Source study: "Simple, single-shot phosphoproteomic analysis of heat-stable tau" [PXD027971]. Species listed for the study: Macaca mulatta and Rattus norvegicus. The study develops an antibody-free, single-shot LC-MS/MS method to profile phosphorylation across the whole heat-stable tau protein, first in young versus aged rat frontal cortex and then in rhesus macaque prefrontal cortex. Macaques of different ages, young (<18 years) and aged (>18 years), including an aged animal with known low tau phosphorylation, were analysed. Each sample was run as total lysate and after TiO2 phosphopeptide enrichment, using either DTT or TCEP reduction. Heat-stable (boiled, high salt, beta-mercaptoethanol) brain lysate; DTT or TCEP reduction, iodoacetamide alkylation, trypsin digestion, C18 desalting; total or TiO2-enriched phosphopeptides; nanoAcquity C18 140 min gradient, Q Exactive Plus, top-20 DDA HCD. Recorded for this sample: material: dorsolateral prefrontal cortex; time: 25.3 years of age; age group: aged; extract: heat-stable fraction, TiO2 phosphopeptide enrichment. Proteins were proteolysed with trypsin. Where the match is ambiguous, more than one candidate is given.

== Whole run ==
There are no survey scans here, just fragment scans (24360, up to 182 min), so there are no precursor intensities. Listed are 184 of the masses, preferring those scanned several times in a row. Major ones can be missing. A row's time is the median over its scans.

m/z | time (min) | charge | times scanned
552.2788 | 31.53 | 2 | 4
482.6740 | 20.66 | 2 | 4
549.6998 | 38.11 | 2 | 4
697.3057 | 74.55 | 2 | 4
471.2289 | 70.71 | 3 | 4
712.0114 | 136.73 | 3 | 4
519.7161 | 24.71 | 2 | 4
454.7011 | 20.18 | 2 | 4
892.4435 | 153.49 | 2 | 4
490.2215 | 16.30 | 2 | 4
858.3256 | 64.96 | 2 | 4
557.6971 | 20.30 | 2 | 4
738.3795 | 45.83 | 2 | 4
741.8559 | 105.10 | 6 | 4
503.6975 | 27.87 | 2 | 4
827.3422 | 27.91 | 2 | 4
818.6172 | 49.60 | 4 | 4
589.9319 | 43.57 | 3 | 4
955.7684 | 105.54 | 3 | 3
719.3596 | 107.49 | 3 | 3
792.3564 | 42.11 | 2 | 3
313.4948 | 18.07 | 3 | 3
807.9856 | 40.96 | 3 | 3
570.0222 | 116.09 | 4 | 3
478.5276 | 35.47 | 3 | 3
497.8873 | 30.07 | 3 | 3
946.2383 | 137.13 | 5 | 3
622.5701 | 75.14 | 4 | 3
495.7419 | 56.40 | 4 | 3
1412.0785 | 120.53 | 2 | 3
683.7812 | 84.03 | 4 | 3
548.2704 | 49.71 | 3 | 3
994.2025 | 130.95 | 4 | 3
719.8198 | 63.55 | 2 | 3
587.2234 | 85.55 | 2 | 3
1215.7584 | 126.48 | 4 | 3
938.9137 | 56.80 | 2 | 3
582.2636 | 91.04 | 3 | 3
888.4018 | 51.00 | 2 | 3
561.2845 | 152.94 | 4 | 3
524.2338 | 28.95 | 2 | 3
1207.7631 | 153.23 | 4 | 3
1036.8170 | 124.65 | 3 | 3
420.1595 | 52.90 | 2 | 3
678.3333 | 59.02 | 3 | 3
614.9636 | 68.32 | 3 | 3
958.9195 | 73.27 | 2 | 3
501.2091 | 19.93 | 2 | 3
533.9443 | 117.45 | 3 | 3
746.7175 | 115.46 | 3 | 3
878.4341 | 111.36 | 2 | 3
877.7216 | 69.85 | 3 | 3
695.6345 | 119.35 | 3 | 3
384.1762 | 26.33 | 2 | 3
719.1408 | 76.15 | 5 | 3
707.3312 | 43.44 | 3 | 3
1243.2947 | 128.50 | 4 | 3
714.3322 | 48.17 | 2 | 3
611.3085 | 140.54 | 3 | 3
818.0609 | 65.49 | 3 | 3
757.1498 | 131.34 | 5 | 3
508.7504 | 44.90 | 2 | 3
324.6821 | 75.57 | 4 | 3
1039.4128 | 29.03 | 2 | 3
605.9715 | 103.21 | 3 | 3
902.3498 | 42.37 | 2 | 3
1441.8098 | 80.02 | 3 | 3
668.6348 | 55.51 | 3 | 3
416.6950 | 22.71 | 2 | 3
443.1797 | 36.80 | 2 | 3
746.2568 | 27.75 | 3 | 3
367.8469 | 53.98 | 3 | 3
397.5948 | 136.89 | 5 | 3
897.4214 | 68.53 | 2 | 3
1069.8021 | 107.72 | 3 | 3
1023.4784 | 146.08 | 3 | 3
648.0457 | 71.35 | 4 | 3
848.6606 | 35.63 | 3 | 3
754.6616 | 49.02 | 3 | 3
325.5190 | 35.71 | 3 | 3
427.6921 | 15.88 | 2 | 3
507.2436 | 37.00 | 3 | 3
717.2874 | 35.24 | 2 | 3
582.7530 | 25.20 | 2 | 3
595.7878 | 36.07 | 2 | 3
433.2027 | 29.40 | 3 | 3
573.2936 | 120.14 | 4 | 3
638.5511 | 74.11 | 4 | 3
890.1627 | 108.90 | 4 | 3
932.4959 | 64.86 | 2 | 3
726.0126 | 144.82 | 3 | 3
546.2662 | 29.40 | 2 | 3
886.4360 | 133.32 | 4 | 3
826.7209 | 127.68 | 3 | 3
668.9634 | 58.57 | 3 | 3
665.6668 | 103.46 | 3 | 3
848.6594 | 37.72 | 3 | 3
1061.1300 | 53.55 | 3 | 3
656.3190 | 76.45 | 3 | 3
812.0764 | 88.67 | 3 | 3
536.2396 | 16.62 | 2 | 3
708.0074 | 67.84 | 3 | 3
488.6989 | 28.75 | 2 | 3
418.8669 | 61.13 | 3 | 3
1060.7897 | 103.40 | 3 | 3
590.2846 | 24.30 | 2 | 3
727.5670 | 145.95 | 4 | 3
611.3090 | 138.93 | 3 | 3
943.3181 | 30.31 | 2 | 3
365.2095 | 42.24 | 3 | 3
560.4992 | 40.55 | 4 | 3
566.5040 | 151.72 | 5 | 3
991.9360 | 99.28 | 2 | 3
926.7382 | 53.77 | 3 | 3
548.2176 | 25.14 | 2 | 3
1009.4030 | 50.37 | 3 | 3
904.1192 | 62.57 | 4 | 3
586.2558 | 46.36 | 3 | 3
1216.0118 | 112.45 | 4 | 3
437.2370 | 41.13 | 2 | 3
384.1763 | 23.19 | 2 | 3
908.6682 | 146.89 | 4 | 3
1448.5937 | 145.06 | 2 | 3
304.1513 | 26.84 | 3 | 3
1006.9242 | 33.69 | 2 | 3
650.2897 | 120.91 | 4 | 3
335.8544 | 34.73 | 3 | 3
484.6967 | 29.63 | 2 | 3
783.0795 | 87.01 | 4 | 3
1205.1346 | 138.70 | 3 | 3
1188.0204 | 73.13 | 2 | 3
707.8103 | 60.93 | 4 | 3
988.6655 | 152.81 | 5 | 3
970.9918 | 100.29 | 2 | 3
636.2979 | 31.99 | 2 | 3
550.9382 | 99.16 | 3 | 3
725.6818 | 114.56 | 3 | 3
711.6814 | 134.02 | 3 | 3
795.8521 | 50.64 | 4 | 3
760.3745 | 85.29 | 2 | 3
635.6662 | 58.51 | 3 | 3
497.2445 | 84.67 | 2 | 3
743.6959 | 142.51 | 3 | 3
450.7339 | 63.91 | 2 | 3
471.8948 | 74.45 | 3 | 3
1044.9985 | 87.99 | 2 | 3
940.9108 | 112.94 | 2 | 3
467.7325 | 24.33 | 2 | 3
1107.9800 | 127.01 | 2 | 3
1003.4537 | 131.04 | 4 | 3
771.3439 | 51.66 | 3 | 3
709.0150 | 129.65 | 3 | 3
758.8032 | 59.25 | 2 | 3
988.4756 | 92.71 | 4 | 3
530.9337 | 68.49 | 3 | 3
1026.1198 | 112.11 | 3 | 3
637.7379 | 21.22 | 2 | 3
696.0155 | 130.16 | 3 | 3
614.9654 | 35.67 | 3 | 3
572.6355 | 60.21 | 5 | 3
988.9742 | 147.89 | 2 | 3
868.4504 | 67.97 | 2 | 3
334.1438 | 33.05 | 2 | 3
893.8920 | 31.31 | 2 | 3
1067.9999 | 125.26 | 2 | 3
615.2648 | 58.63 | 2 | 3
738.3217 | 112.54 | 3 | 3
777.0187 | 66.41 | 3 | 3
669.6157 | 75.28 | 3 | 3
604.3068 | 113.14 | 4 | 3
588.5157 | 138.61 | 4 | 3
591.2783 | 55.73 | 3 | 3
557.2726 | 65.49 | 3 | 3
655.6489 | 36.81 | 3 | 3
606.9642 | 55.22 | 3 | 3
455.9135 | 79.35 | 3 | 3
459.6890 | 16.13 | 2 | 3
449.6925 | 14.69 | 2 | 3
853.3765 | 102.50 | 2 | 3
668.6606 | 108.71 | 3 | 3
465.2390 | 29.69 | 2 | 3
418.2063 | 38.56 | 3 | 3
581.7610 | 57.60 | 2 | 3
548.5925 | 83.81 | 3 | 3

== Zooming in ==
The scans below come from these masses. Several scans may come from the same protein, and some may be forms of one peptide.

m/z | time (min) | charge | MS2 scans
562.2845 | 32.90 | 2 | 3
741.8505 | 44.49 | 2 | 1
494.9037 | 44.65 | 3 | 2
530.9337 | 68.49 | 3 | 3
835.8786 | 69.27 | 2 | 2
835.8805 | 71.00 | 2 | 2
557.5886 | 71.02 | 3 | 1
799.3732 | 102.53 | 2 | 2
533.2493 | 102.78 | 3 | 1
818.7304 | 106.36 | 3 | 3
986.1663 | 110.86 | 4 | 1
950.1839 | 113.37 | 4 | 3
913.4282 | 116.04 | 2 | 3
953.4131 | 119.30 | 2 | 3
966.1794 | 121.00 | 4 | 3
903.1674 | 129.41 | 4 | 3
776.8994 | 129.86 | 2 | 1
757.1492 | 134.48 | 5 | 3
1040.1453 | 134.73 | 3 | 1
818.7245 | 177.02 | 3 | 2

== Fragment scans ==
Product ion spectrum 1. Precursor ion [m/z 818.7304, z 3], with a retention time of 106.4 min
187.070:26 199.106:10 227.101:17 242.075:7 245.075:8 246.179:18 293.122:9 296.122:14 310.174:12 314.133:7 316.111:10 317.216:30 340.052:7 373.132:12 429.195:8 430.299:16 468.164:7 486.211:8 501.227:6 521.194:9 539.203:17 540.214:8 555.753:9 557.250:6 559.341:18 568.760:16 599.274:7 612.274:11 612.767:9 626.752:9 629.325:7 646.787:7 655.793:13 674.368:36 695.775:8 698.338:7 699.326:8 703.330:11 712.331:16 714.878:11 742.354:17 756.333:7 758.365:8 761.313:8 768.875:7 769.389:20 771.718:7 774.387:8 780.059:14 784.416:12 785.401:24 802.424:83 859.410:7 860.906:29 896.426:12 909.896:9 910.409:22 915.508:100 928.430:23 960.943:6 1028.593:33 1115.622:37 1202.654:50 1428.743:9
Peptide matches:
- ADEGKKETS(ph)PESSLIQDEIAVK | very high, 98%
Explained peaks: 187.070 is b2, 199.106 is internal PE-CO, 227.101 is internal PE, 245.075 is internal DE, 246.179 is y2, 296.122 is internal PES-H2O, 314.133 is internal PES, 316.111 is b3, 317.216 is y3, 373.132 is b4, 429.195 is internal DEIA, 430.299 is y4, 501.227 is b5, 559.341 is y5, 626.752 is b11++, 629.325 is b6, 674.368 is y6, 714.878 is y13++, 758.365 is b7, 784.416 is y7-H2O, 785.401 is y7-NH3, 802.424 is y7, 859.410 is b8, 915.508 is y8, 928.430 is b9-H3PO4, 1028.593 is y9, 1115.622 is y10, 1202.654 is y11, 1428.743 is y13

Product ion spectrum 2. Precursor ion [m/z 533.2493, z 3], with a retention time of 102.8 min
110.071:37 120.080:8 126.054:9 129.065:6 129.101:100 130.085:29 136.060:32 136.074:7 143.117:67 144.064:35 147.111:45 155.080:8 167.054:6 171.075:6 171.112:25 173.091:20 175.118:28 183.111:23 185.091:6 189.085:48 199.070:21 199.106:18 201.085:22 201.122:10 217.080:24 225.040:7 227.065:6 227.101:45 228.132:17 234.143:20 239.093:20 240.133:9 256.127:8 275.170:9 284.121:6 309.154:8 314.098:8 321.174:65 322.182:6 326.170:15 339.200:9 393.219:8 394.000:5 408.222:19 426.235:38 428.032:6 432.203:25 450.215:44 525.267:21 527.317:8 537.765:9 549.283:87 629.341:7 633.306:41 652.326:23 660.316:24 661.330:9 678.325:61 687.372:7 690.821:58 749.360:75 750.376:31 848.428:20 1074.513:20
Peptide matches:
- GLS(ph)SVPEVAEVESSK | low, 50%
- GLSS(ph)VPEVAEVESSK | low, 50%
Too few site-determining ions to place the modification firmly.
Explained peaks (best match): 129.101 is y1-H2O, 130.085 is y1-NH3, 143.117 is a2, 147.111 is y1, 171.112 is b2, 173.091 is internal AE-CO, 189.085 is internal ES-CO, 199.070 is internal ES-H2O, 199.106 is internal PE-CO, 201.085 is internal AE, 217.080 is internal ES, 227.101 is internal PE, 234.143 is y2, 240.133 is b3-H3PO4, 321.174 is y3, 326.170 is internal VPE, 426.235 is b5-H3PO4, 432.203 is y4-H2O, 450.215 is y4, 537.765 is y10++, 549.283 is y5, 652.326 is b7-H3PO4, 660.316 is y6-H2O, 678.325 is y6, 749.360 is y7, 848.428 is y8, 1074.513 is y10

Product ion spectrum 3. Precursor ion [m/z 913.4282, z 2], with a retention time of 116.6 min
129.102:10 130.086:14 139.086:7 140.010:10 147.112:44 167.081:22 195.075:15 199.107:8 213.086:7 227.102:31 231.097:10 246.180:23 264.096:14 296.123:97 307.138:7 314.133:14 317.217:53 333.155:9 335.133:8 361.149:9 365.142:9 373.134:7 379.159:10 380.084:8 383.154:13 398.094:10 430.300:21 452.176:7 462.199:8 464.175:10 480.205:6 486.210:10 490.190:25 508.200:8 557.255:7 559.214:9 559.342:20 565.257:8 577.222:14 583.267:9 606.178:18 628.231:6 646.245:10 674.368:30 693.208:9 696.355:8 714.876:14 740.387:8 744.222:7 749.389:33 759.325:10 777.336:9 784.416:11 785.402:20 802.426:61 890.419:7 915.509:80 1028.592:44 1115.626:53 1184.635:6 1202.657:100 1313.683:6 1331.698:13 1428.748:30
Against scan 1, this peptide measures about 628.33 Da lighter. Shared peaks include scan 1's y6, y7, y8, y9, y10, y11, y13 and y13++.
Peptide matches:
- ETS(ph)PESSLIQDEIAVK | very high, 99%
Explained peaks: 129.102 is y1-H2O, 130.086 is y1-NH3, 147.112 is y1, 199.107 is internal PE-CO, 213.086 is b2-H2O, 227.102 is internal PE, 231.097 is b2, 246.180 is y2, 296.123 is internal PES-H2O, 314.133 is internal PES, 317.217 is y3, 373.134 is internal QDE, 380.084 is b3-H2O, 398.094 is b3, 430.300 is y4, 559.342 is y5, 606.178 is b5-H2O, 674.368 is y6, 693.208 is b6-H2O, 714.876 is y13++, 749.389 is y14-H3PO4++, 784.416 is y7-H2O, 785.402 is y7-NH3, 802.426 is y7, 915.509 is y8, 1028.592 is y9, 1115.626 is y10, 1184.635 is y11-H2O, 1202.657 is y11, 1313.683 is y12-H2O, 1331.698 is y12, 1428.748 is y13

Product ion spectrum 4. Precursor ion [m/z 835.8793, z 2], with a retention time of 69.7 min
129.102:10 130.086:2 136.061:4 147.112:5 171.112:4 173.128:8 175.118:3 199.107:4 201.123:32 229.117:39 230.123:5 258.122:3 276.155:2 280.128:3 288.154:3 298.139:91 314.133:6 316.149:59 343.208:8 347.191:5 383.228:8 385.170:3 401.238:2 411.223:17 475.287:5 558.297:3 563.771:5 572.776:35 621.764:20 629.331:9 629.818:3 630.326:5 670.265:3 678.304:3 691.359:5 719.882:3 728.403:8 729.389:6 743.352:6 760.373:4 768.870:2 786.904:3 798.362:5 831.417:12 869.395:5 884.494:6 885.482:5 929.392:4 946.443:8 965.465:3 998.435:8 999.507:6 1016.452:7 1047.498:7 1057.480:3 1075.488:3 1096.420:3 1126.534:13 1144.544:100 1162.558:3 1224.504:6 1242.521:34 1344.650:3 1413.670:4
Peptide matches:
- DLSIPTDAS(ph)SEKAEK | high, 95%
Explained peaks: 129.102 is y1-H2O, 130.086 is y1-NH3, 147.112 is y1, 171.112 is internal PT-CO, 199.107 is internal PT, 201.123 is a2, 229.117 is b2, 230.123 is b2 13C, 276.155 is y2, 288.154 is a3, 298.139 is b3-H2O, 314.133 is internal PTD, 316.149 is b3, 347.191 is y3, 385.170 is internal PTDA, 411.223 is b4-H2O, 475.287 is y4, 572.776 is y11-H3PO4++, 621.764 is y11++, 678.304 is y12++, 691.359 is y6, 760.373 is y7-H3PO4, 831.417 is y8-H3PO4, 929.392 is y8, 946.443 is y9-H3PO4, 1047.498 is y10-H3PO4, 1144.544 is y11-H3PO4, 1224.504 is y11-H2O, 1242.521 is y11, 1344.650 is y13-H3PO4

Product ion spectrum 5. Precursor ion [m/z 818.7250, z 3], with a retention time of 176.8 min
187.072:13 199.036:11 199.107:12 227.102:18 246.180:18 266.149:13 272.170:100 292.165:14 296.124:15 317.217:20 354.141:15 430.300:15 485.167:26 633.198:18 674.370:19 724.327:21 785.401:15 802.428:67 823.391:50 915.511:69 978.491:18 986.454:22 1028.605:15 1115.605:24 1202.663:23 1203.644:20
The same precursor as scan 1, but 70 min later. Recurring here: that scan's y2, y3, y4, y6, y7, y8, y9 and y11.
Peptide matches:
- ADEGKKETS(ph)PESSLIQDEIAVK | moderate, 75%
- ADEGKKET(ph)SPESSLIQDEIAVK | very low, 10%
Too few site-determining ions to place the modification firmly.
Explained peaks (best match): 187.072 is b2, 199.107 is internal PE-CO, 227.102 is internal PE, 246.180 is y2, 317.217 is y3, 430.300 is y4, 674.370 is y6, 785.401 is y7-NH3, 802.428 is y7, 915.511 is y8, 1028.605 is y9, 1202.663 is y11

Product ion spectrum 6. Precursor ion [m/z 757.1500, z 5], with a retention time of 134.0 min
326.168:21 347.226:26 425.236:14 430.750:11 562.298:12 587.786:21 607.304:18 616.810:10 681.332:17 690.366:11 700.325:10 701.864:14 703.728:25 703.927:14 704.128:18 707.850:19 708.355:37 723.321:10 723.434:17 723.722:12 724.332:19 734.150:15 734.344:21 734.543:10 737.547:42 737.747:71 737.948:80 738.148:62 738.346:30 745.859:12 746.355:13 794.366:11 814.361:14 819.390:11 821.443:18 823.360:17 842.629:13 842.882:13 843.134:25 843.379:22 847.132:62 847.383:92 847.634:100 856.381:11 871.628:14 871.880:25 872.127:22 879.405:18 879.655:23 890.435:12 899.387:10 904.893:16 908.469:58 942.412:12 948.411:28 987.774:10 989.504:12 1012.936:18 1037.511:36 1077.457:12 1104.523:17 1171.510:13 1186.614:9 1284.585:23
Peptide matches:
- VAKPDLVHQEAVDKEESYES(ph)SGEHESLTMESLK | moderate, 75%
- VAKPDLVHQEAVDKEESYESS(ph)GEHESLTMESLK | very low, 15%
- VAKPDLVHQEAVDKEES(ph)YESSGEHESLTMESLK | very low, 5%
Too few site-determining ions to place the modification firmly.
Explained peaks (best match): 326.168 is internal PDL, 347.226 is y3, 425.236 is internal PDLV, 430.750 is b8++, 562.298 is internal PDLVH, 587.786 is y10++, 607.304 is y5, 701.864 is b13++, 708.355 is y6, 723.434 is b7, 724.332 is y13++, 737.547 is parent-H3PO4^5, 737.747 is parent-H3PO4^5 13C, 737.948 is parent-H3PO4^5 13C2, 738.148 is parent-H3PO4^5 13C3, 821.443 is y7, 823.360 is y15-H3PO4++, 904.893 is y16-H3PO4++, 908.469 is y8, 948.411 is y17-H3PO4++, 1012.936 is y18-H3PO4++, 1037.511 is y9, 1077.457 is y19-H3PO4++

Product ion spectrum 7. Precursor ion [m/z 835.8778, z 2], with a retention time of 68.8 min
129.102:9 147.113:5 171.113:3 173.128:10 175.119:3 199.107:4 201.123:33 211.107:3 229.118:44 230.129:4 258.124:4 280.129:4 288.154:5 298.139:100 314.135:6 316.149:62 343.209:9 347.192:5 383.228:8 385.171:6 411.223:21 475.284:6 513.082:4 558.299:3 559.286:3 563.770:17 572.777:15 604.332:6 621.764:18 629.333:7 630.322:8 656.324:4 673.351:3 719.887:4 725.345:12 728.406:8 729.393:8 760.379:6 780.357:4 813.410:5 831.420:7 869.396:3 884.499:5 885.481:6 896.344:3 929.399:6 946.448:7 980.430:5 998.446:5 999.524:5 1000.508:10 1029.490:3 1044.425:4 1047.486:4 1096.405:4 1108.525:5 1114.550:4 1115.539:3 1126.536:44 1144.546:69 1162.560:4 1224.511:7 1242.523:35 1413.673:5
Same precursor as scan 4. A modification may sit on another residue here, which would move the fragments between the two sites. The peaks in common include that scan's b2, b3, y1, y3, y4, y8, y11 and y11++.
Peptide matches:
- DLSIPTDASS(ph)EKAEK | moderate, 80%
- DLSIPTDAS(ph)SEKAEK | very low, 15%
Too few site-determining ions to place the modification firmly.
Explained peaks (best match): 129.102 is y1-H2O, 147.113 is y1, 171.113 is internal PT-CO, 199.107 is internal PT, 201.123 is a2, 211.107 is b2-H2O, 229.118 is b2, 288.154 is a3, 298.139 is b3-H2O, 314.135 is internal PTD, 316.149 is b3, 347.192 is y3, 385.171 is internal PTDA, 411.223 is b4-H2O, 475.284 is y4, 572.777 is y11-H3PO4++, 604.332 is y5, 621.764 is y11++, 673.351 is y6-H3PO4, 760.379 is y7-H3PO4, 831.420 is y8-H3PO4, 929.399 is y8, 946.448 is y9-H3PO4, 1044.425 is y9, 1047.486 is y10-H3PO4, 1144.546 is y11-H3PO4, 1224.511 is y11-H2O, 1242.523 is y11

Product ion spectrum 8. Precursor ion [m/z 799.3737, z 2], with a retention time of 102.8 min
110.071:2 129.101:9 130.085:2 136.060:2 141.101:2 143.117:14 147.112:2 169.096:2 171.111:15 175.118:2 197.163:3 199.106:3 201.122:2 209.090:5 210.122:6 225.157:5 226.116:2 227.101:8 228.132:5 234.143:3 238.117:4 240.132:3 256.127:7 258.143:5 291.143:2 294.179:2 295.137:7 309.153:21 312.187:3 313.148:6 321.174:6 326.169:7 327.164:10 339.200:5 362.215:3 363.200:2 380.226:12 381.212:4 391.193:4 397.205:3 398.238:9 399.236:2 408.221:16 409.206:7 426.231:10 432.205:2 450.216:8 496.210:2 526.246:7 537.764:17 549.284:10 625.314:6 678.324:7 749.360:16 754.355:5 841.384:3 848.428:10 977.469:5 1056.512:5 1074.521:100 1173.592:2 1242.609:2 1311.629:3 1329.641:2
Peptide matches:
- GLSS(ph)VPEVAEVESSK | high, 95%
Explained peaks: 129.101 is y1-H2O, 130.085 is y1-NH3, 143.117 is a2, 147.112 is y1, 171.111 is b2, 199.106 is internal PE-CO, 201.122 is internal LS, 209.090 is internal PE-H2O, 227.101 is internal PE, 234.143 is y2, 240.132 is b3-H2O, 258.143 is b3, 321.174 is y3, 326.169 is internal VPE, 327.164 is b4-H3PO4, 397.205 is internal PEVA, 426.231 is b5-H3PO4, 432.205 is y4-H2O, 450.216 is y4, 526.246 is internal PEVAE, 537.764 is y10++, 549.284 is y5, 625.314 is internal PEVAEV, 678.324 is y6, 749.360 is y7, 848.428 is y8, 977.469 is y9, 1056.512 is y10-H2O, 1074.521 is y10, 1173.592 is y11, 1242.609 is y12-H3PO4, 1329.641 is y13-H3PO4

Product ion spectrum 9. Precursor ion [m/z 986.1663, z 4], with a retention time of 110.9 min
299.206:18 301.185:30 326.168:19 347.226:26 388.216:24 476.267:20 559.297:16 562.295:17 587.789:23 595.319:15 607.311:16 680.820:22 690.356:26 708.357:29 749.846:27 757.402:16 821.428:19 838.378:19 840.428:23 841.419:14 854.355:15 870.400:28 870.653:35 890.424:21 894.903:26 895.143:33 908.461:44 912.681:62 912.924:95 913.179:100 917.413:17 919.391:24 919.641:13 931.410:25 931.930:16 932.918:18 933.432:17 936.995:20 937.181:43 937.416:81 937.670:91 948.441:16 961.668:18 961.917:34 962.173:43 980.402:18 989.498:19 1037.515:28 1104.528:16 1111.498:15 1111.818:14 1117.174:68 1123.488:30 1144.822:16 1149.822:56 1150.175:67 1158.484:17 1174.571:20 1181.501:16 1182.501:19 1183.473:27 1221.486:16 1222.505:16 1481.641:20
Peptide matches:
- VAKPDLVHQEAVDKEES(ph)YES(ph)S(ph)GEHESLTMESLK | very low, 30%
- VAKPDLVHQEAVDKEES(ph)Y(ph)ESS(ph)GEHESLTMESLK | very low, 20%
- VAKPDLVHQEAVDKEES(ph)Y(ph)ES(ph)SGEHESLTMESLK | very low, 20%
- VAKPDLVHQEAVDKEESY(ph)ES(ph)S(ph)GEHESLTMESLK | very low, 10%
Too few site-determining ions to place the modification firmly.
Explained peaks (best match): 299.206 is b3, 347.226 is y3, 476.267 is y4, 559.297 is b10++, 587.789 is y10++, 607.311 is y5, 680.820 is y12++, 690.356 is y6-H2O, 708.357 is y6, 757.402 is b14-NH3++, 821.428 is y7, 908.461 is y8, 961.668 is parent-H3PO4++++, 961.917 is parent-H3PO4++++ 13C, 962.173 is parent-H3PO4++++ 13C2, 1037.515 is y9, 1174.571 is y10, 1221.486 is y20-H3PO4++

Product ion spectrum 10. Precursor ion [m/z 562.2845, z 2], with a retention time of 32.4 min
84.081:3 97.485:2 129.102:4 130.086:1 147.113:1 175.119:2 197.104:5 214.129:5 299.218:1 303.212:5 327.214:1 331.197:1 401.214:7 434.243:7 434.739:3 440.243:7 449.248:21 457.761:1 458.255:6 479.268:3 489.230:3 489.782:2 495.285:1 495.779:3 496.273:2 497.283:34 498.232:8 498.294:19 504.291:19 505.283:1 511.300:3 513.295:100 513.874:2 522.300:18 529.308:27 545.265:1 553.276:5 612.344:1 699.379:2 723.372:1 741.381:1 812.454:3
Peptide matches:
- GRIST(ph)PERK | high, 90%
- GRIS(ph)TPERK | very low, 5%
Too few site-determining ions to place the modification firmly.
Explained peaks (best match): 84.081 is K-NH3 immonium, 129.102 is y1-H2O, 130.086 is y1-NH3, 147.113 is y1, 197.104 is b2-NH3, 214.129 is b2, 299.218 is a3, 303.212 is y2, 327.214 is b3, 440.243 is b8-H3PO4++, 489.230 is b8++, 497.283 is b5-H3PO4, 511.300 is y4-H2O, 513.295 is parent-H3PO4++, 529.308 is y4, 553.276 is parent-H2O++, 612.344 is y5-H3PO4, 699.379 is y6-H3PO4, 723.372 is b7-H3PO4, 812.454 is y7-H3PO4

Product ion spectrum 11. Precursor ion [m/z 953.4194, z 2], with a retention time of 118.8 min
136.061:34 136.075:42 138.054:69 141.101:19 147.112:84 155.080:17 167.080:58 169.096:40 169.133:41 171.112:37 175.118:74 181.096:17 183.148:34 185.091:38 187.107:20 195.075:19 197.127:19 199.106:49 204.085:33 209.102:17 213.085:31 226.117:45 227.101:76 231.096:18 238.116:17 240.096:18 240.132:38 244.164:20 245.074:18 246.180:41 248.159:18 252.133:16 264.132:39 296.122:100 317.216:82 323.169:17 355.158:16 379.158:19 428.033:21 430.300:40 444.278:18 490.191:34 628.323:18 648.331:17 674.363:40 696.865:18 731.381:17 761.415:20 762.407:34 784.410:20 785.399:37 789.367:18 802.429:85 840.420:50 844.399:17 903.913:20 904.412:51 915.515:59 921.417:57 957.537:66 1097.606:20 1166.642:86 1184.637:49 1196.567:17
Against scan 3, the neutral mass is about 79.98 Da heavier. The peaks in common include scan 3's b2, y1, y2, y3, y4, y6, y7 and y8.
Peptide matches:
- ETS(ph)PESS(ph)LIQDEIAVK | moderate, 75%
- ETS(ph)PES(ph)SLIQDEIAVK | very low, 10%
Too few site-determining ions to place the modification firmly.
Explained peaks (best match): 147.112 is y1, 213.085 is b2-H2O, 231.096 is b2, 246.180 is y2, 317.216 is y3, 430.300 is y4, 674.363 is y6, 784.410 is y7-H2O, 785.399 is y7-NH3, 789.367 is y14-H3PO4++, 802.429 is y7, 904.412 is parent-H3PO4++, 915.515 is y8, 1097.606 is y10-H3PO4, 1184.637 is y11-H3PO4

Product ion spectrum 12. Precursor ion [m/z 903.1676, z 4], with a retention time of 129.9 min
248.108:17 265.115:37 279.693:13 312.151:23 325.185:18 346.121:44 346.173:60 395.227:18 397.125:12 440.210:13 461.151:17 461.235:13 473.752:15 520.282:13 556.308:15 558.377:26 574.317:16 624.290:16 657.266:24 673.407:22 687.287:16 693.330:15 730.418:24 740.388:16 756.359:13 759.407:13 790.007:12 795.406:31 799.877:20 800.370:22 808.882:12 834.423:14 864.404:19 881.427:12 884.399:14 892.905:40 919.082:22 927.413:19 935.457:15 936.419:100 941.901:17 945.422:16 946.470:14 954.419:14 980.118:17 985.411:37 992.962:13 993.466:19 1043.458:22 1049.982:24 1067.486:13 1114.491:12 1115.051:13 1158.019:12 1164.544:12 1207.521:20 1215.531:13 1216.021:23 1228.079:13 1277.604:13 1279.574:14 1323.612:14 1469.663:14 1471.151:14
Peptide matches:
- YTVPLPSPVQDSENLSGESGS(ph)FYEGTDDKVRR | high, 85%
- YTVPLPSPVQDSENLSGES(ph)GSFYEGTDDKVRR | very low, 10%
Too few site-determining ions to place the modification firmly.
Explained peaks (best match): 265.115 is b2, 279.693 is y4++, 325.185 is internal PVQ, 346.173 is b3-H2O, 395.227 is internal PLPS, 440.210 is internal PVQD, 461.235 is b4, 473.752 is y8++, 556.308 is b5-H2O, 558.377 is y4, 574.317 is b5, 624.290 is internal PSPVQD, 657.266 is y17+++, 673.407 is y5, 693.330 is y11++, 740.388 is b7-H2O, 756.359 is y13-H3PO4++, 799.877 is y14-H3PO4++, 864.404 is y15-H3PO4++, 892.905 is y16-H3PO4++, 936.419 is y17-H3PO4++, 941.901 is y16++, 985.411 is y17++, 992.962 is y18-H3PO4++, 993.466 is y18-H3PO4++ 13C, 1049.982 is y19-H3PO4++, 1114.491 is y20-H3PO4++, 1158.019 is y21-H3PO4++, 1215.531 is y22-H3PO4++, 1279.574 is y23-H3PO4++, 1469.663 is y27-H3PO4++

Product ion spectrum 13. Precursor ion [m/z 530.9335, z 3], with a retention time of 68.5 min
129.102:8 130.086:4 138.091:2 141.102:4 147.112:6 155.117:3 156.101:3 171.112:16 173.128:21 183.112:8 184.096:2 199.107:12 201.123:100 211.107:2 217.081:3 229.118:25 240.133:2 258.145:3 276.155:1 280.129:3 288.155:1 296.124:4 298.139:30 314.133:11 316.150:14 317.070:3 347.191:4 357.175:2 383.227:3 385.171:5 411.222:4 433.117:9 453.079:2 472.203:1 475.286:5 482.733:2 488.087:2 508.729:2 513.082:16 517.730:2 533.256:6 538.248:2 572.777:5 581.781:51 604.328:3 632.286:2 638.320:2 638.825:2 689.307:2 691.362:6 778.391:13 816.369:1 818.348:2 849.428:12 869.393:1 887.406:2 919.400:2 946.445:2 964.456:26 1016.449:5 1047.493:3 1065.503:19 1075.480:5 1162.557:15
Compared with scan 4, this peptide measures about 79.97 Da lighter. Recurring here: scan 4's b2, b3, y1, y2, y3, y4 and y6. Shifted by that mass, divided by the ion's charge: scan 4's y8 to 849.428, y11 to 1162.557, y11++ to 581.781, y12++ to 638.320.
Peptide matches:
- DLSIPTDASSEKAEK | very high, 99%
Explained peaks: 129.102 is y1-H2O, 130.086 is y1-NH3, 147.112 is y1, 171.112 is internal PT-CO, 199.107 is internal PT, 201.123 is a2, 211.107 is b2-H2O, 217.081 is internal TD, 229.118 is b2, 258.145 is y2-H2O, 276.155 is y2, 288.155 is a3, 296.124 is internal PTD-H2O, 298.139 is b3-H2O, 314.133 is internal PTD, 316.150 is b3, 347.191 is y3, 385.171 is internal PTDA, 411.222 is b4-H2O, 472.203 is internal PTDAS, 475.286 is y4, 482.733 is y9++, 533.256 is y10++, 572.777 is y11-H2O++, 581.781 is y11++, 604.328 is y5, 638.320 is y12++, 638.825 is y12++ 13C, 691.362 is y6, 778.391 is y7, 849.428 is y8, 946.445 is y9-H2O, 964.456 is y9, 1047.493 is y10-H2O, 1065.503 is y10, 1162.557 is y11

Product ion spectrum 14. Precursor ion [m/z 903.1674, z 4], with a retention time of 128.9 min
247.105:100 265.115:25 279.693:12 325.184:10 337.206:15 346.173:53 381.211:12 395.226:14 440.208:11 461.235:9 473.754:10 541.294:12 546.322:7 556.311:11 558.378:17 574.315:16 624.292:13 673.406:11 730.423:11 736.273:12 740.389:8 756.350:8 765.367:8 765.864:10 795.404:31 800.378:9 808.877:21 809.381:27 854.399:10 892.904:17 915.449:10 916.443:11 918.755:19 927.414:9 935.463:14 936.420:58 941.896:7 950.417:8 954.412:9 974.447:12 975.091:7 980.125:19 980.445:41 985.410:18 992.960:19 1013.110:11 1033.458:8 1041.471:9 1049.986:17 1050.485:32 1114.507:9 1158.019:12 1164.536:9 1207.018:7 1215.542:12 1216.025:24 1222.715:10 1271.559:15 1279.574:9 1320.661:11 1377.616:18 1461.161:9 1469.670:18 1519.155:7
Same precursor as scan 12. A modification may sit on another residue here, which would move the fragments between the two sites. Shared peaks include scan 12's b4, b5, y4, y4++, y5, y8++, y16++ and y17++.
Peptide matches:
- YTVPLPSPVQDSENLSGES(ph)GSFYEGTDDKVRR | moderate, 80%
- YTVPLPSPVQDSENLSGESGS(ph)FYEGTDDKVRR | very low, 15%
Too few site-determining ions to place the modification firmly.
Explained peaks (best match): 247.105 is b2-H2O, 265.115 is b2, 279.693 is y4++, 325.184 is internal PVQ, 337.206 is y5++, 346.173 is b3-H2O, 381.211 is internal PSPV, 395.226 is internal PLPS, 440.208 is internal PVQD, 461.235 is b4, 473.754 is y8++, 546.322 is a5, 556.311 is b5-H2O, 558.378 is y4, 574.315 is b5, 624.292 is internal PSPVQD, 673.406 is y5, 740.389 is b7-H2O, 756.350 is y13-H2O++, 765.367 is y13++, 765.864 is y13++ 13C, 892.904 is y16-H3PO4++, 936.420 is y17-H3PO4++, 941.896 is y16++, 985.410 is y17++, 992.960 is y18-H3PO4++, 1049.986 is y19-H3PO4++, 1050.485 is y19-H3PO4++ 13C, 1114.507 is y20-H3PO4++, 1158.019 is y21-H3PO4++, 1207.018 is y21++, 1215.542 is y22-H3PO4++, 1279.574 is y23-H3PO4++, 1377.616 is y25-H3PO4++, 1469.670 is y27-H3PO4++

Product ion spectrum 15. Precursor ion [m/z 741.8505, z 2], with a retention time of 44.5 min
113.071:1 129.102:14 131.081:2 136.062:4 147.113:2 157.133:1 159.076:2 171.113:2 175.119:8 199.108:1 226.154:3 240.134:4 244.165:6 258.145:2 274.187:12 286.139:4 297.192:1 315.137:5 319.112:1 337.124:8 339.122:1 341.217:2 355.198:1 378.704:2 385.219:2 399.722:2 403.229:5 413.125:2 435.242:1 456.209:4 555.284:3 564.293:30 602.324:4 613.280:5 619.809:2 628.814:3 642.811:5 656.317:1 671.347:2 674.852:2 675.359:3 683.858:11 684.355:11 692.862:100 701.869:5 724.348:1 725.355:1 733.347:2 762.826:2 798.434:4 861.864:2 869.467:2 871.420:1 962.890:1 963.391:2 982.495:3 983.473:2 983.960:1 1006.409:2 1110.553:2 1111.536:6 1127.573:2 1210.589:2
Peptide matches:
- KEPS(ph)TVSRDEVR | low, 50%
- KEPSTVS(ph)RDEVR | very low, 35%
- KEPST(ph)VSRDEVR | very low, 15%
Too few site-determining ions to place the modification firmly.
Explained peaks (best match): 175.119 is y1, 240.134 is b2-H2O, 258.145 is b2, 274.187 is y2, 355.198 is b3, 385.219 is y3-H2O, 403.229 is y3, 564.293 is y10-H3PO4++, 613.280 is y10++, 628.814 is y11-H3PO4++, 692.862 is parent-H3PO4++, 982.495 is b9-H3PO4, 1111.536 is b10-H3PO4, 1127.573 is y10-H3PO4

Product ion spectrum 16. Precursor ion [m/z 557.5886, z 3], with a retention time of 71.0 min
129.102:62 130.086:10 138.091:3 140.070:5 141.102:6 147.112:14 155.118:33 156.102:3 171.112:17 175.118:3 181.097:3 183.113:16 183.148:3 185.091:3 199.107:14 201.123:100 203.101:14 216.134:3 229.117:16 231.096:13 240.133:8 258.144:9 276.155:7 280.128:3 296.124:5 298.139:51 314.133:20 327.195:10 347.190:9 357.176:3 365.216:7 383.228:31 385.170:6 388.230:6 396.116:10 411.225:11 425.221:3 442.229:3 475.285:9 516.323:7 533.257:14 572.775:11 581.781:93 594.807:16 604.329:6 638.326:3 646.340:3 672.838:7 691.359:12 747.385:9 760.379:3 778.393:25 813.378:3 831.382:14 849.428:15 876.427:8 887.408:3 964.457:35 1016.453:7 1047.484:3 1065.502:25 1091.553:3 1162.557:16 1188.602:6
The same neutral mass as scan 4, at another charge. A modification may sit on another residue here, which would move the fragments between the two sites. Recurring here: that scan's b2, y1, y2, y3, y4 and y6.
Peptide matches:
- DLS(ph)IPTDASSEKAEK | very high, 99%
Explained peaks: 129.102 is y1-H2O, 130.086 is y1-NH3, 147.112 is y1, 171.112 is internal PT-CO, 181.097 is internal PT-H2O, 199.107 is internal PT, 201.123 is a2, 229.117 is b2, 258.144 is y2-H2O, 276.155 is y2, 296.124 is internal PTD-H2O, 298.139 is b3-H3PO4, 314.133 is internal PTD, 347.190 is y3, 385.170 is internal PTDA, 396.116 is b3, 411.225 is b4-H3PO4, 425.221 is y8++, 475.285 is y4, 533.257 is y10++, 572.775 is y11-H2O++, 581.781 is y11++, 604.329 is y5, 638.326 is y12++, 672.838 is y13-H3PO4++, 691.359 is y6, 760.379 is y7-H2O, 778.393 is y7, 849.428 is y8, 964.457 is y9, 1047.484 is y10-H2O, 1065.502 is y10, 1162.557 is y11

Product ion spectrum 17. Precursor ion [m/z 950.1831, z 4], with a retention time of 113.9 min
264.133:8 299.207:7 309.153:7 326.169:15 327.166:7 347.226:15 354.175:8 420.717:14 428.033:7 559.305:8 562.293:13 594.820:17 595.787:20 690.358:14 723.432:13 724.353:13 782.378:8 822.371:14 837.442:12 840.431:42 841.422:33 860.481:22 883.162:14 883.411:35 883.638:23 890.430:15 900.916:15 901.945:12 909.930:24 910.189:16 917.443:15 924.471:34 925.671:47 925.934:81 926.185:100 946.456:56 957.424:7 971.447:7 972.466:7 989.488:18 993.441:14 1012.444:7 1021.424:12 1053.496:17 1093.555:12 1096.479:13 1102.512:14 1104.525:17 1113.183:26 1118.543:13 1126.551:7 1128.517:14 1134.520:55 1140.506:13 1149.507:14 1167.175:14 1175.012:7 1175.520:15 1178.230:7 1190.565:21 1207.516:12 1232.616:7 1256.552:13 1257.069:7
Peptide matches:
- VAKPDLVHQEAVDKEESYES(ph)SGEHESLTM(ox)ESLK | very low, 30%
- VAKPDLVHQEAVDKEES(ph)YESSGEHESLTM(ox)ESLK | very low, 25%
- VAKPDLVHQEAVDKEESYESS(ph)GEHESLTM(ox)ESLK | very low, 25%
- VAKPDLVHQEAVDKEESY(ph)ESSGEHESLTM(ox)ESLK | very low, 5%
Too few site-determining ions to place the modification firmly.
Explained peaks (best match): 299.207 is b3, 326.169 is internal PDL, 347.226 is y3, 559.305 is b10++, 562.293 is internal PDLVH, 594.820 is b11++, 595.787 is y10++, 690.358 is internal PDLVHQ, 723.432 is b7, 724.353 is y6, 837.442 is y7, 924.471 is y8, 925.671 is parent-H3PO4++++, 1053.496 is y9, 1096.479 is y28+++, 1149.507 is y20-H3PO4++, 1167.175 is y30+++, 1190.565 is y10, 1256.552 is y22-H3PO4++

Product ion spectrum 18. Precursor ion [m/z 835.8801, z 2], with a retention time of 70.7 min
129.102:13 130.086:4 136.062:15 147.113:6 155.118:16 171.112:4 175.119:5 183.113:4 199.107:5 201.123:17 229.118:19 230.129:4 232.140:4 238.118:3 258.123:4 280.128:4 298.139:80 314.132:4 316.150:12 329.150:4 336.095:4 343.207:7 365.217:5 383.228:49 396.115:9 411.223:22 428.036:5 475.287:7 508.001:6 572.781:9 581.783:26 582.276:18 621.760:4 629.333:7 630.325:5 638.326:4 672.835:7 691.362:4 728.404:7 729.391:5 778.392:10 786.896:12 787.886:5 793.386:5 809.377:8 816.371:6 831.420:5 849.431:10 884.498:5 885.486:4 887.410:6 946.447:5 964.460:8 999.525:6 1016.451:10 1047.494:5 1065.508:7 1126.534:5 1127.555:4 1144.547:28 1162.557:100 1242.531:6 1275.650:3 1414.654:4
Same precursor as scan 4. A modification may sit on another residue here, which would move the fragments between the two sites. Shared peaks include scan 4's b2, y1, y4 and y6.
Peptide matches:
- DLS(ph)IPTDASSEKAEK | very high, 99%
Explained peaks: 129.102 is y1-H2O, 130.086 is y1-NH3, 147.113 is y1, 171.112 is internal PT-CO, 199.107 is internal PT, 201.123 is a2, 229.118 is b2, 298.139 is b3-H3PO4, 314.132 is internal PTD, 396.115 is b3, 411.223 is b4-H3PO4, 475.287 is y4, 572.781 is y11-H2O++, 581.783 is y11++, 638.326 is y12++, 672.835 is y13-H3PO4++, 691.362 is y6, 778.392 is y7, 786.896 is parent-H3PO4++, 831.420 is y8-H2O, 849.431 is y8, 946.447 is y9-H2O, 964.460 is y9, 1047.494 is y10-H2O, 1065.508 is y10, 1144.547 is y11-H2O, 1162.557 is y11, 1275.650 is y12

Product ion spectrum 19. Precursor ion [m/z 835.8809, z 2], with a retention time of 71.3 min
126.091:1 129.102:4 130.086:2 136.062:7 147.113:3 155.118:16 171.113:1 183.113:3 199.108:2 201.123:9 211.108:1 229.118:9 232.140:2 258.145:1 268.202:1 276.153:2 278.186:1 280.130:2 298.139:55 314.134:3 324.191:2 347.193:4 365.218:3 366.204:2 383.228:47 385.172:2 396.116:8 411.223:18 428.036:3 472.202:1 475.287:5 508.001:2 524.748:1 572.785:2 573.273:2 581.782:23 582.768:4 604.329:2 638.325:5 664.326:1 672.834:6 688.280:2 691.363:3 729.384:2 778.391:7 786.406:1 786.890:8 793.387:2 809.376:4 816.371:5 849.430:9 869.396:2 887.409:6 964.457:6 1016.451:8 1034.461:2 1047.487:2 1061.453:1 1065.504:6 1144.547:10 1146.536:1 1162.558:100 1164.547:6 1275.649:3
Same precursor as scan 18. Recurring here: that scan's y7, y8, y9, y10, y11, y11++, y12 and y12++.
Peptide matches:
- DLS(ph)IPTDASSEKAEK | very high, 99%
Explained peaks: 129.102 is y1-H2O, 130.086 is y1-NH3, 147.113 is y1, 171.113 is internal PT-CO, 199.108 is internal PT, 201.123 is a2, 211.108 is b2-H2O, 229.118 is b2, 258.145 is y2-H2O, 276.153 is y2, 298.139 is b3-H3PO4, 314.134 is internal PTD, 347.193 is y3, 385.172 is internal PTDA, 396.116 is b3, 411.223 is b4-H3PO4, 472.202 is internal PTDAS, 475.287 is y4, 524.748 is y10-NH3++, 573.273 is y11-NH3++, 581.782 is y11++, 604.329 is y5, 638.325 is y12++, 672.834 is y13-H3PO4++, 691.363 is y6, 729.384 is y14-H3PO4++, 778.391 is y7, 786.890 is parent-H3PO4++, 849.430 is y8, 964.457 is y9, 1047.487 is y10-H2O, 1065.504 is y10, 1144.547 is y11-H2O, 1162.558 is y11, 1275.649 is y12

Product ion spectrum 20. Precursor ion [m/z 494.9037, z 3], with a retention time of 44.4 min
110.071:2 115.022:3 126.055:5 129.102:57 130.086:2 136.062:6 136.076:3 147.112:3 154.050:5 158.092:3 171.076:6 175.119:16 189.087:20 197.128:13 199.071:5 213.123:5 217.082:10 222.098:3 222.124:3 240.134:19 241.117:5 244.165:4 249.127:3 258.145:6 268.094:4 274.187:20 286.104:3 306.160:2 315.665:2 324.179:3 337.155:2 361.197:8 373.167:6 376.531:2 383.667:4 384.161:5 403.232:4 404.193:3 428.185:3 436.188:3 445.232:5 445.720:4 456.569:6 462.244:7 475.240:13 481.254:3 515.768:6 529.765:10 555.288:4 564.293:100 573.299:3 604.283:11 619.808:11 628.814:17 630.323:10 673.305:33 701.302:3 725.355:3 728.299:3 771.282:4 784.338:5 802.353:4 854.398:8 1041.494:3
Peptide matches:
- KEPS(ph)TVSRDEVR | high, 90%
- KEPSTVS(ph)RDEVR | very low, 5%
Too few site-determining ions to place the modification firmly.
Explained peaks (best match): 158.092 is y1-NH3, 175.119 is y1, 240.134 is b2-H2O, 241.117 is b2-NH3, 258.145 is b2, 274.187 is y2, 403.232 is y3, 462.244 is parent-H3PO4+++, 481.254 is y8++, 515.768 is y9-H3PO4++, 564.293 is y10-H3PO4++, 604.283 is y10-H2O++, 628.814 is y11-H3PO4++

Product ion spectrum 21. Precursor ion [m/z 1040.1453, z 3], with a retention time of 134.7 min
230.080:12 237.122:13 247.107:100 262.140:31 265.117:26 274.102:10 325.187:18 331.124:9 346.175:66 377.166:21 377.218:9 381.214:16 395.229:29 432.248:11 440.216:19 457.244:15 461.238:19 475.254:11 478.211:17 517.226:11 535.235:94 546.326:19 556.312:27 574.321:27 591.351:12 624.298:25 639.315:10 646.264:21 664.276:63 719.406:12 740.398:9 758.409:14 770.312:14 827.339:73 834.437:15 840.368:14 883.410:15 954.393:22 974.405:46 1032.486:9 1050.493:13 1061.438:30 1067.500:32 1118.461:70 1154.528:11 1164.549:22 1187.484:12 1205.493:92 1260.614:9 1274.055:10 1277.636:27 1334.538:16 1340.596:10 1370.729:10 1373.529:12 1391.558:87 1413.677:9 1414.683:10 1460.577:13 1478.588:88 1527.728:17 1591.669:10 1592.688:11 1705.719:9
Compared with scan 12, the neutral mass is about 491.23 Da lighter. Recurring here: that scan's b2, b4 and b5.
Peptide matches:
- YTVPLPSPVQDSENLSGESGSFYEGTDDK | high, 90%
Explained peaks: 237.122 is a2, 247.107 is b2-H2O, 262.140 is y2, 265.117 is b2, 274.102 is internal SGE, 325.187 is internal PVQ, 331.124 is internal QDS, 346.175 is b3-H2O, 377.166 is y3, 381.214 is internal PSPV, 395.229 is internal PLPS, 440.216 is internal PVQD, 461.238 is b4, 478.211 is y4, 517.226 is y5-H2O, 535.235 is y5, 546.326 is a5, 556.312 is b5-H2O, 574.321 is b5, 591.351 is internal PLPSPV, 624.298 is internal PSPVQD, 646.264 is y6-H2O, 664.276 is y6, 740.398 is b7-H2O, 758.409 is b7, 827.339 is y7, 974.405 is y8, 1061.438 is y9, 1118.461 is y10, 1187.484 is y11-H2O, 1205.493 is y11, 1334.538 is y12, 1391.558 is y13, 1413.677 is b13, 1414.683 is b13 13C, 1460.577 is y14-H2O, 1478.588 is y14, 1527.728 is b14, 1591.669 is y15, 1705.719 is y16

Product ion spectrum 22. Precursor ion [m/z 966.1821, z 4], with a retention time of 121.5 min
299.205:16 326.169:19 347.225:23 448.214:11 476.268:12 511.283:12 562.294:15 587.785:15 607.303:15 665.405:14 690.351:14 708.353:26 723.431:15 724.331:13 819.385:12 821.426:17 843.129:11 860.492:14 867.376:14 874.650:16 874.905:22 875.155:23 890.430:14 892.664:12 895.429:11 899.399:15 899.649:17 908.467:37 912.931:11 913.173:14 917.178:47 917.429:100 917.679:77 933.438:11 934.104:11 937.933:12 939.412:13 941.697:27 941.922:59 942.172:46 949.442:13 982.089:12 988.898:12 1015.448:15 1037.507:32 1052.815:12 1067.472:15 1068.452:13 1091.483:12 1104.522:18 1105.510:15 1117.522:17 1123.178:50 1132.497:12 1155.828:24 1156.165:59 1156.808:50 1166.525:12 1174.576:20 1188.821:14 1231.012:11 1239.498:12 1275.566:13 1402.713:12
Peptide matches:
- VAKPDLVHQEAVDKEES(ph)YES(ph)SGEHESLTMESLK | low, 45%
- VAKPDLVHQEAVDKEES(ph)Y(ph)ESSGEHESLTMESLK | very low, 15%
- VAKPDLVHQEAVDKEESY(ph)ES(ph)SGEHESLTMESLK | very low, 10%
- VAKPDLVHQEAVDKEESYES(ph)S(ph)GEHESLTMESLK | very low, 10%
Too few site-determining ions to place the modification firmly.
Explained peaks (best match): 299.205 is b3, 326.169 is internal PDL, 347.225 is y3, 476.268 is y4, 511.283 is b5, 562.294 is internal PDLVH, 587.785 is y10++, 607.303 is y5, 690.351 is y6-H2O, 708.353 is y6, 723.431 is b7, 724.331 is y13++, 821.426 is b15-H2O++, 860.492 is b8, 908.467 is y8, 1037.507 is y9, 1174.576 is y10, 1402.713 is b13

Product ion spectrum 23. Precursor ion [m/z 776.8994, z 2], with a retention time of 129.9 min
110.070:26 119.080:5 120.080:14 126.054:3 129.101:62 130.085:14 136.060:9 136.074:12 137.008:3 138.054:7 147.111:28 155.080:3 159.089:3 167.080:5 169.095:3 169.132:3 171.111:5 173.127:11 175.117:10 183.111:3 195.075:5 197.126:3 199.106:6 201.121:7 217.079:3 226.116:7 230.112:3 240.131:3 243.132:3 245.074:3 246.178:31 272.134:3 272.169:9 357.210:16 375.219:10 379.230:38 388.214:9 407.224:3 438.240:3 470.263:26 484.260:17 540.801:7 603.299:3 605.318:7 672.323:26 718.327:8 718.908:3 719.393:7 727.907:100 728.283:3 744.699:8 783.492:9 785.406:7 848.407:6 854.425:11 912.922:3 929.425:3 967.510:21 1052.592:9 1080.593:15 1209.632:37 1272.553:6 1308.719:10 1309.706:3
Peptide matches:
- RDLATDLS(ph)LIEVK | very high, 99%
Explained peaks: 129.101 is y1-H2O, 130.085 is y1-NH3, 147.111 is y1, 217.079 is internal TD, 243.132 is internal IE, 246.178 is y2, 272.134 is b2, 357.210 is y3-H2O, 375.219 is y3, 438.240 is b4-H2O, 484.260 is b9-H3PO4++, 540.801 is b10-H3PO4++, 605.318 is b11-H3PO4++, 672.323 is b6, 727.907 is parent-H3PO4++, 783.492 is y7-H3PO4, 785.406 is b7, 854.425 is b8-H3PO4, 967.510 is b9-H3PO4, 1080.593 is b10-H3PO4, 1209.632 is b11-H3PO4

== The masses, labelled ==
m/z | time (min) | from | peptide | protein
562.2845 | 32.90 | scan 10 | GRIST(ph)PERK (site uncertain) | Microtubule-associated protein (G7N8T0)
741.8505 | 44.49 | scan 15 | KEPS(ph)TVSRDEVR (site uncertain) | Microtubule-associated protein (G7N8T0)
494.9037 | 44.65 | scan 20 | KEPS(ph)TVSRDEVR (site uncertain) | Microtubule-associated protein (G7N8T0)
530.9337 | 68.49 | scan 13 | DLSIPTDASSEKAEK | Microtubule-associated protein (G7N8T0)
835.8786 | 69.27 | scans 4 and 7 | DLSIPTDAS(ph)SEKAEK | Microtubule-associated protein (G7N8T0)
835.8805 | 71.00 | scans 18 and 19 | DLS(ph)IPTDASSEKAEK | Microtubule-associated protein (G7N8T0)
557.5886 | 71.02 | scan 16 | DLS(ph)IPTDASSEKAEK | Microtubule-associated protein (G7N8T0)
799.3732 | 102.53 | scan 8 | GLSS(ph)VPEVAEVESSK | Microtubule-associated protein (G7N8T0)
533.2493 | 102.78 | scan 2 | GLS(ph)SVPEVAEVESSK (site uncertain) | Microtubule-associated protein (G7N8T0)
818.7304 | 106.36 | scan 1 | ADEGKKETS(ph)PESSLIQDEIAVK | Microtubule-associated protein (G7N8T0)
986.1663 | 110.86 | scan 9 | VAKPDLVHQEAVDKEES(ph)YES(ph)S(ph)GEHESLTMESLK (site uncertain) | Microtubule-associated protein (G7N8T0)
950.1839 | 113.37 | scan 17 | VAKPDLVHQEAVDKEESYES(ph)SGEHESLTM(ox)ESLK (site uncertain) | Microtubule-associated protein (G7N8T0)
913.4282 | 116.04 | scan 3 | ETS(ph)PESSLIQDEIAVK | Microtubule-associated protein (G7N8T0)
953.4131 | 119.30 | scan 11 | ETS(ph)PESS(ph)LIQDEIAVK (site uncertain) | Microtubule-associated protein (G7N8T0)
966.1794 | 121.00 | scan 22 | VAKPDLVHQEAVDKEES(ph)YES(ph)SGEHESLTMESLK (only a guess) | Microtubule-associated protein (G7N8T0), if the peptide is right
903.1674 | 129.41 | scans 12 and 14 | YTVPLPSPVQDSENLSGESGS(ph)FYEGTDDKVRR (site uncertain) | Microtubule-associated protein (G7N8T0)
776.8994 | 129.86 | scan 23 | RDLATDLS(ph)LIEVK | Microtubule-associated protein (G7N8T0)
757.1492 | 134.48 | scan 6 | VAKPDLVHQEAVDKEESYES(ph)SGEHESLTMESLK (site uncertain) | Microtubule-associated protein (G7N8T0)
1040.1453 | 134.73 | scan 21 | YTVPLPSPVQDSENLSGESGSFYEGTDDK | Microtubule-associated protein (G7N8T0)
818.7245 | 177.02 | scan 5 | ADEGKKETS(ph)PESSLIQDEIAVK (site uncertain) | Microtubule-associated protein (G7N8T0)

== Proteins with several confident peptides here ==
- Scans 1, 2, 3, 4, 5, 6, 7, 8, 9, 10, 11, 12, 13, 14, 15, 16, 17, 18, 19, 20, 21 and 23: 10 peptides of Microtubule-associated protein (EGK_04746, G7N8T0). These scans cover residues 875-918, 1003-1032, 1114-1168, 1436-1444 and 1448-1459 of its 1827 residues. Scan 22 may belong here too.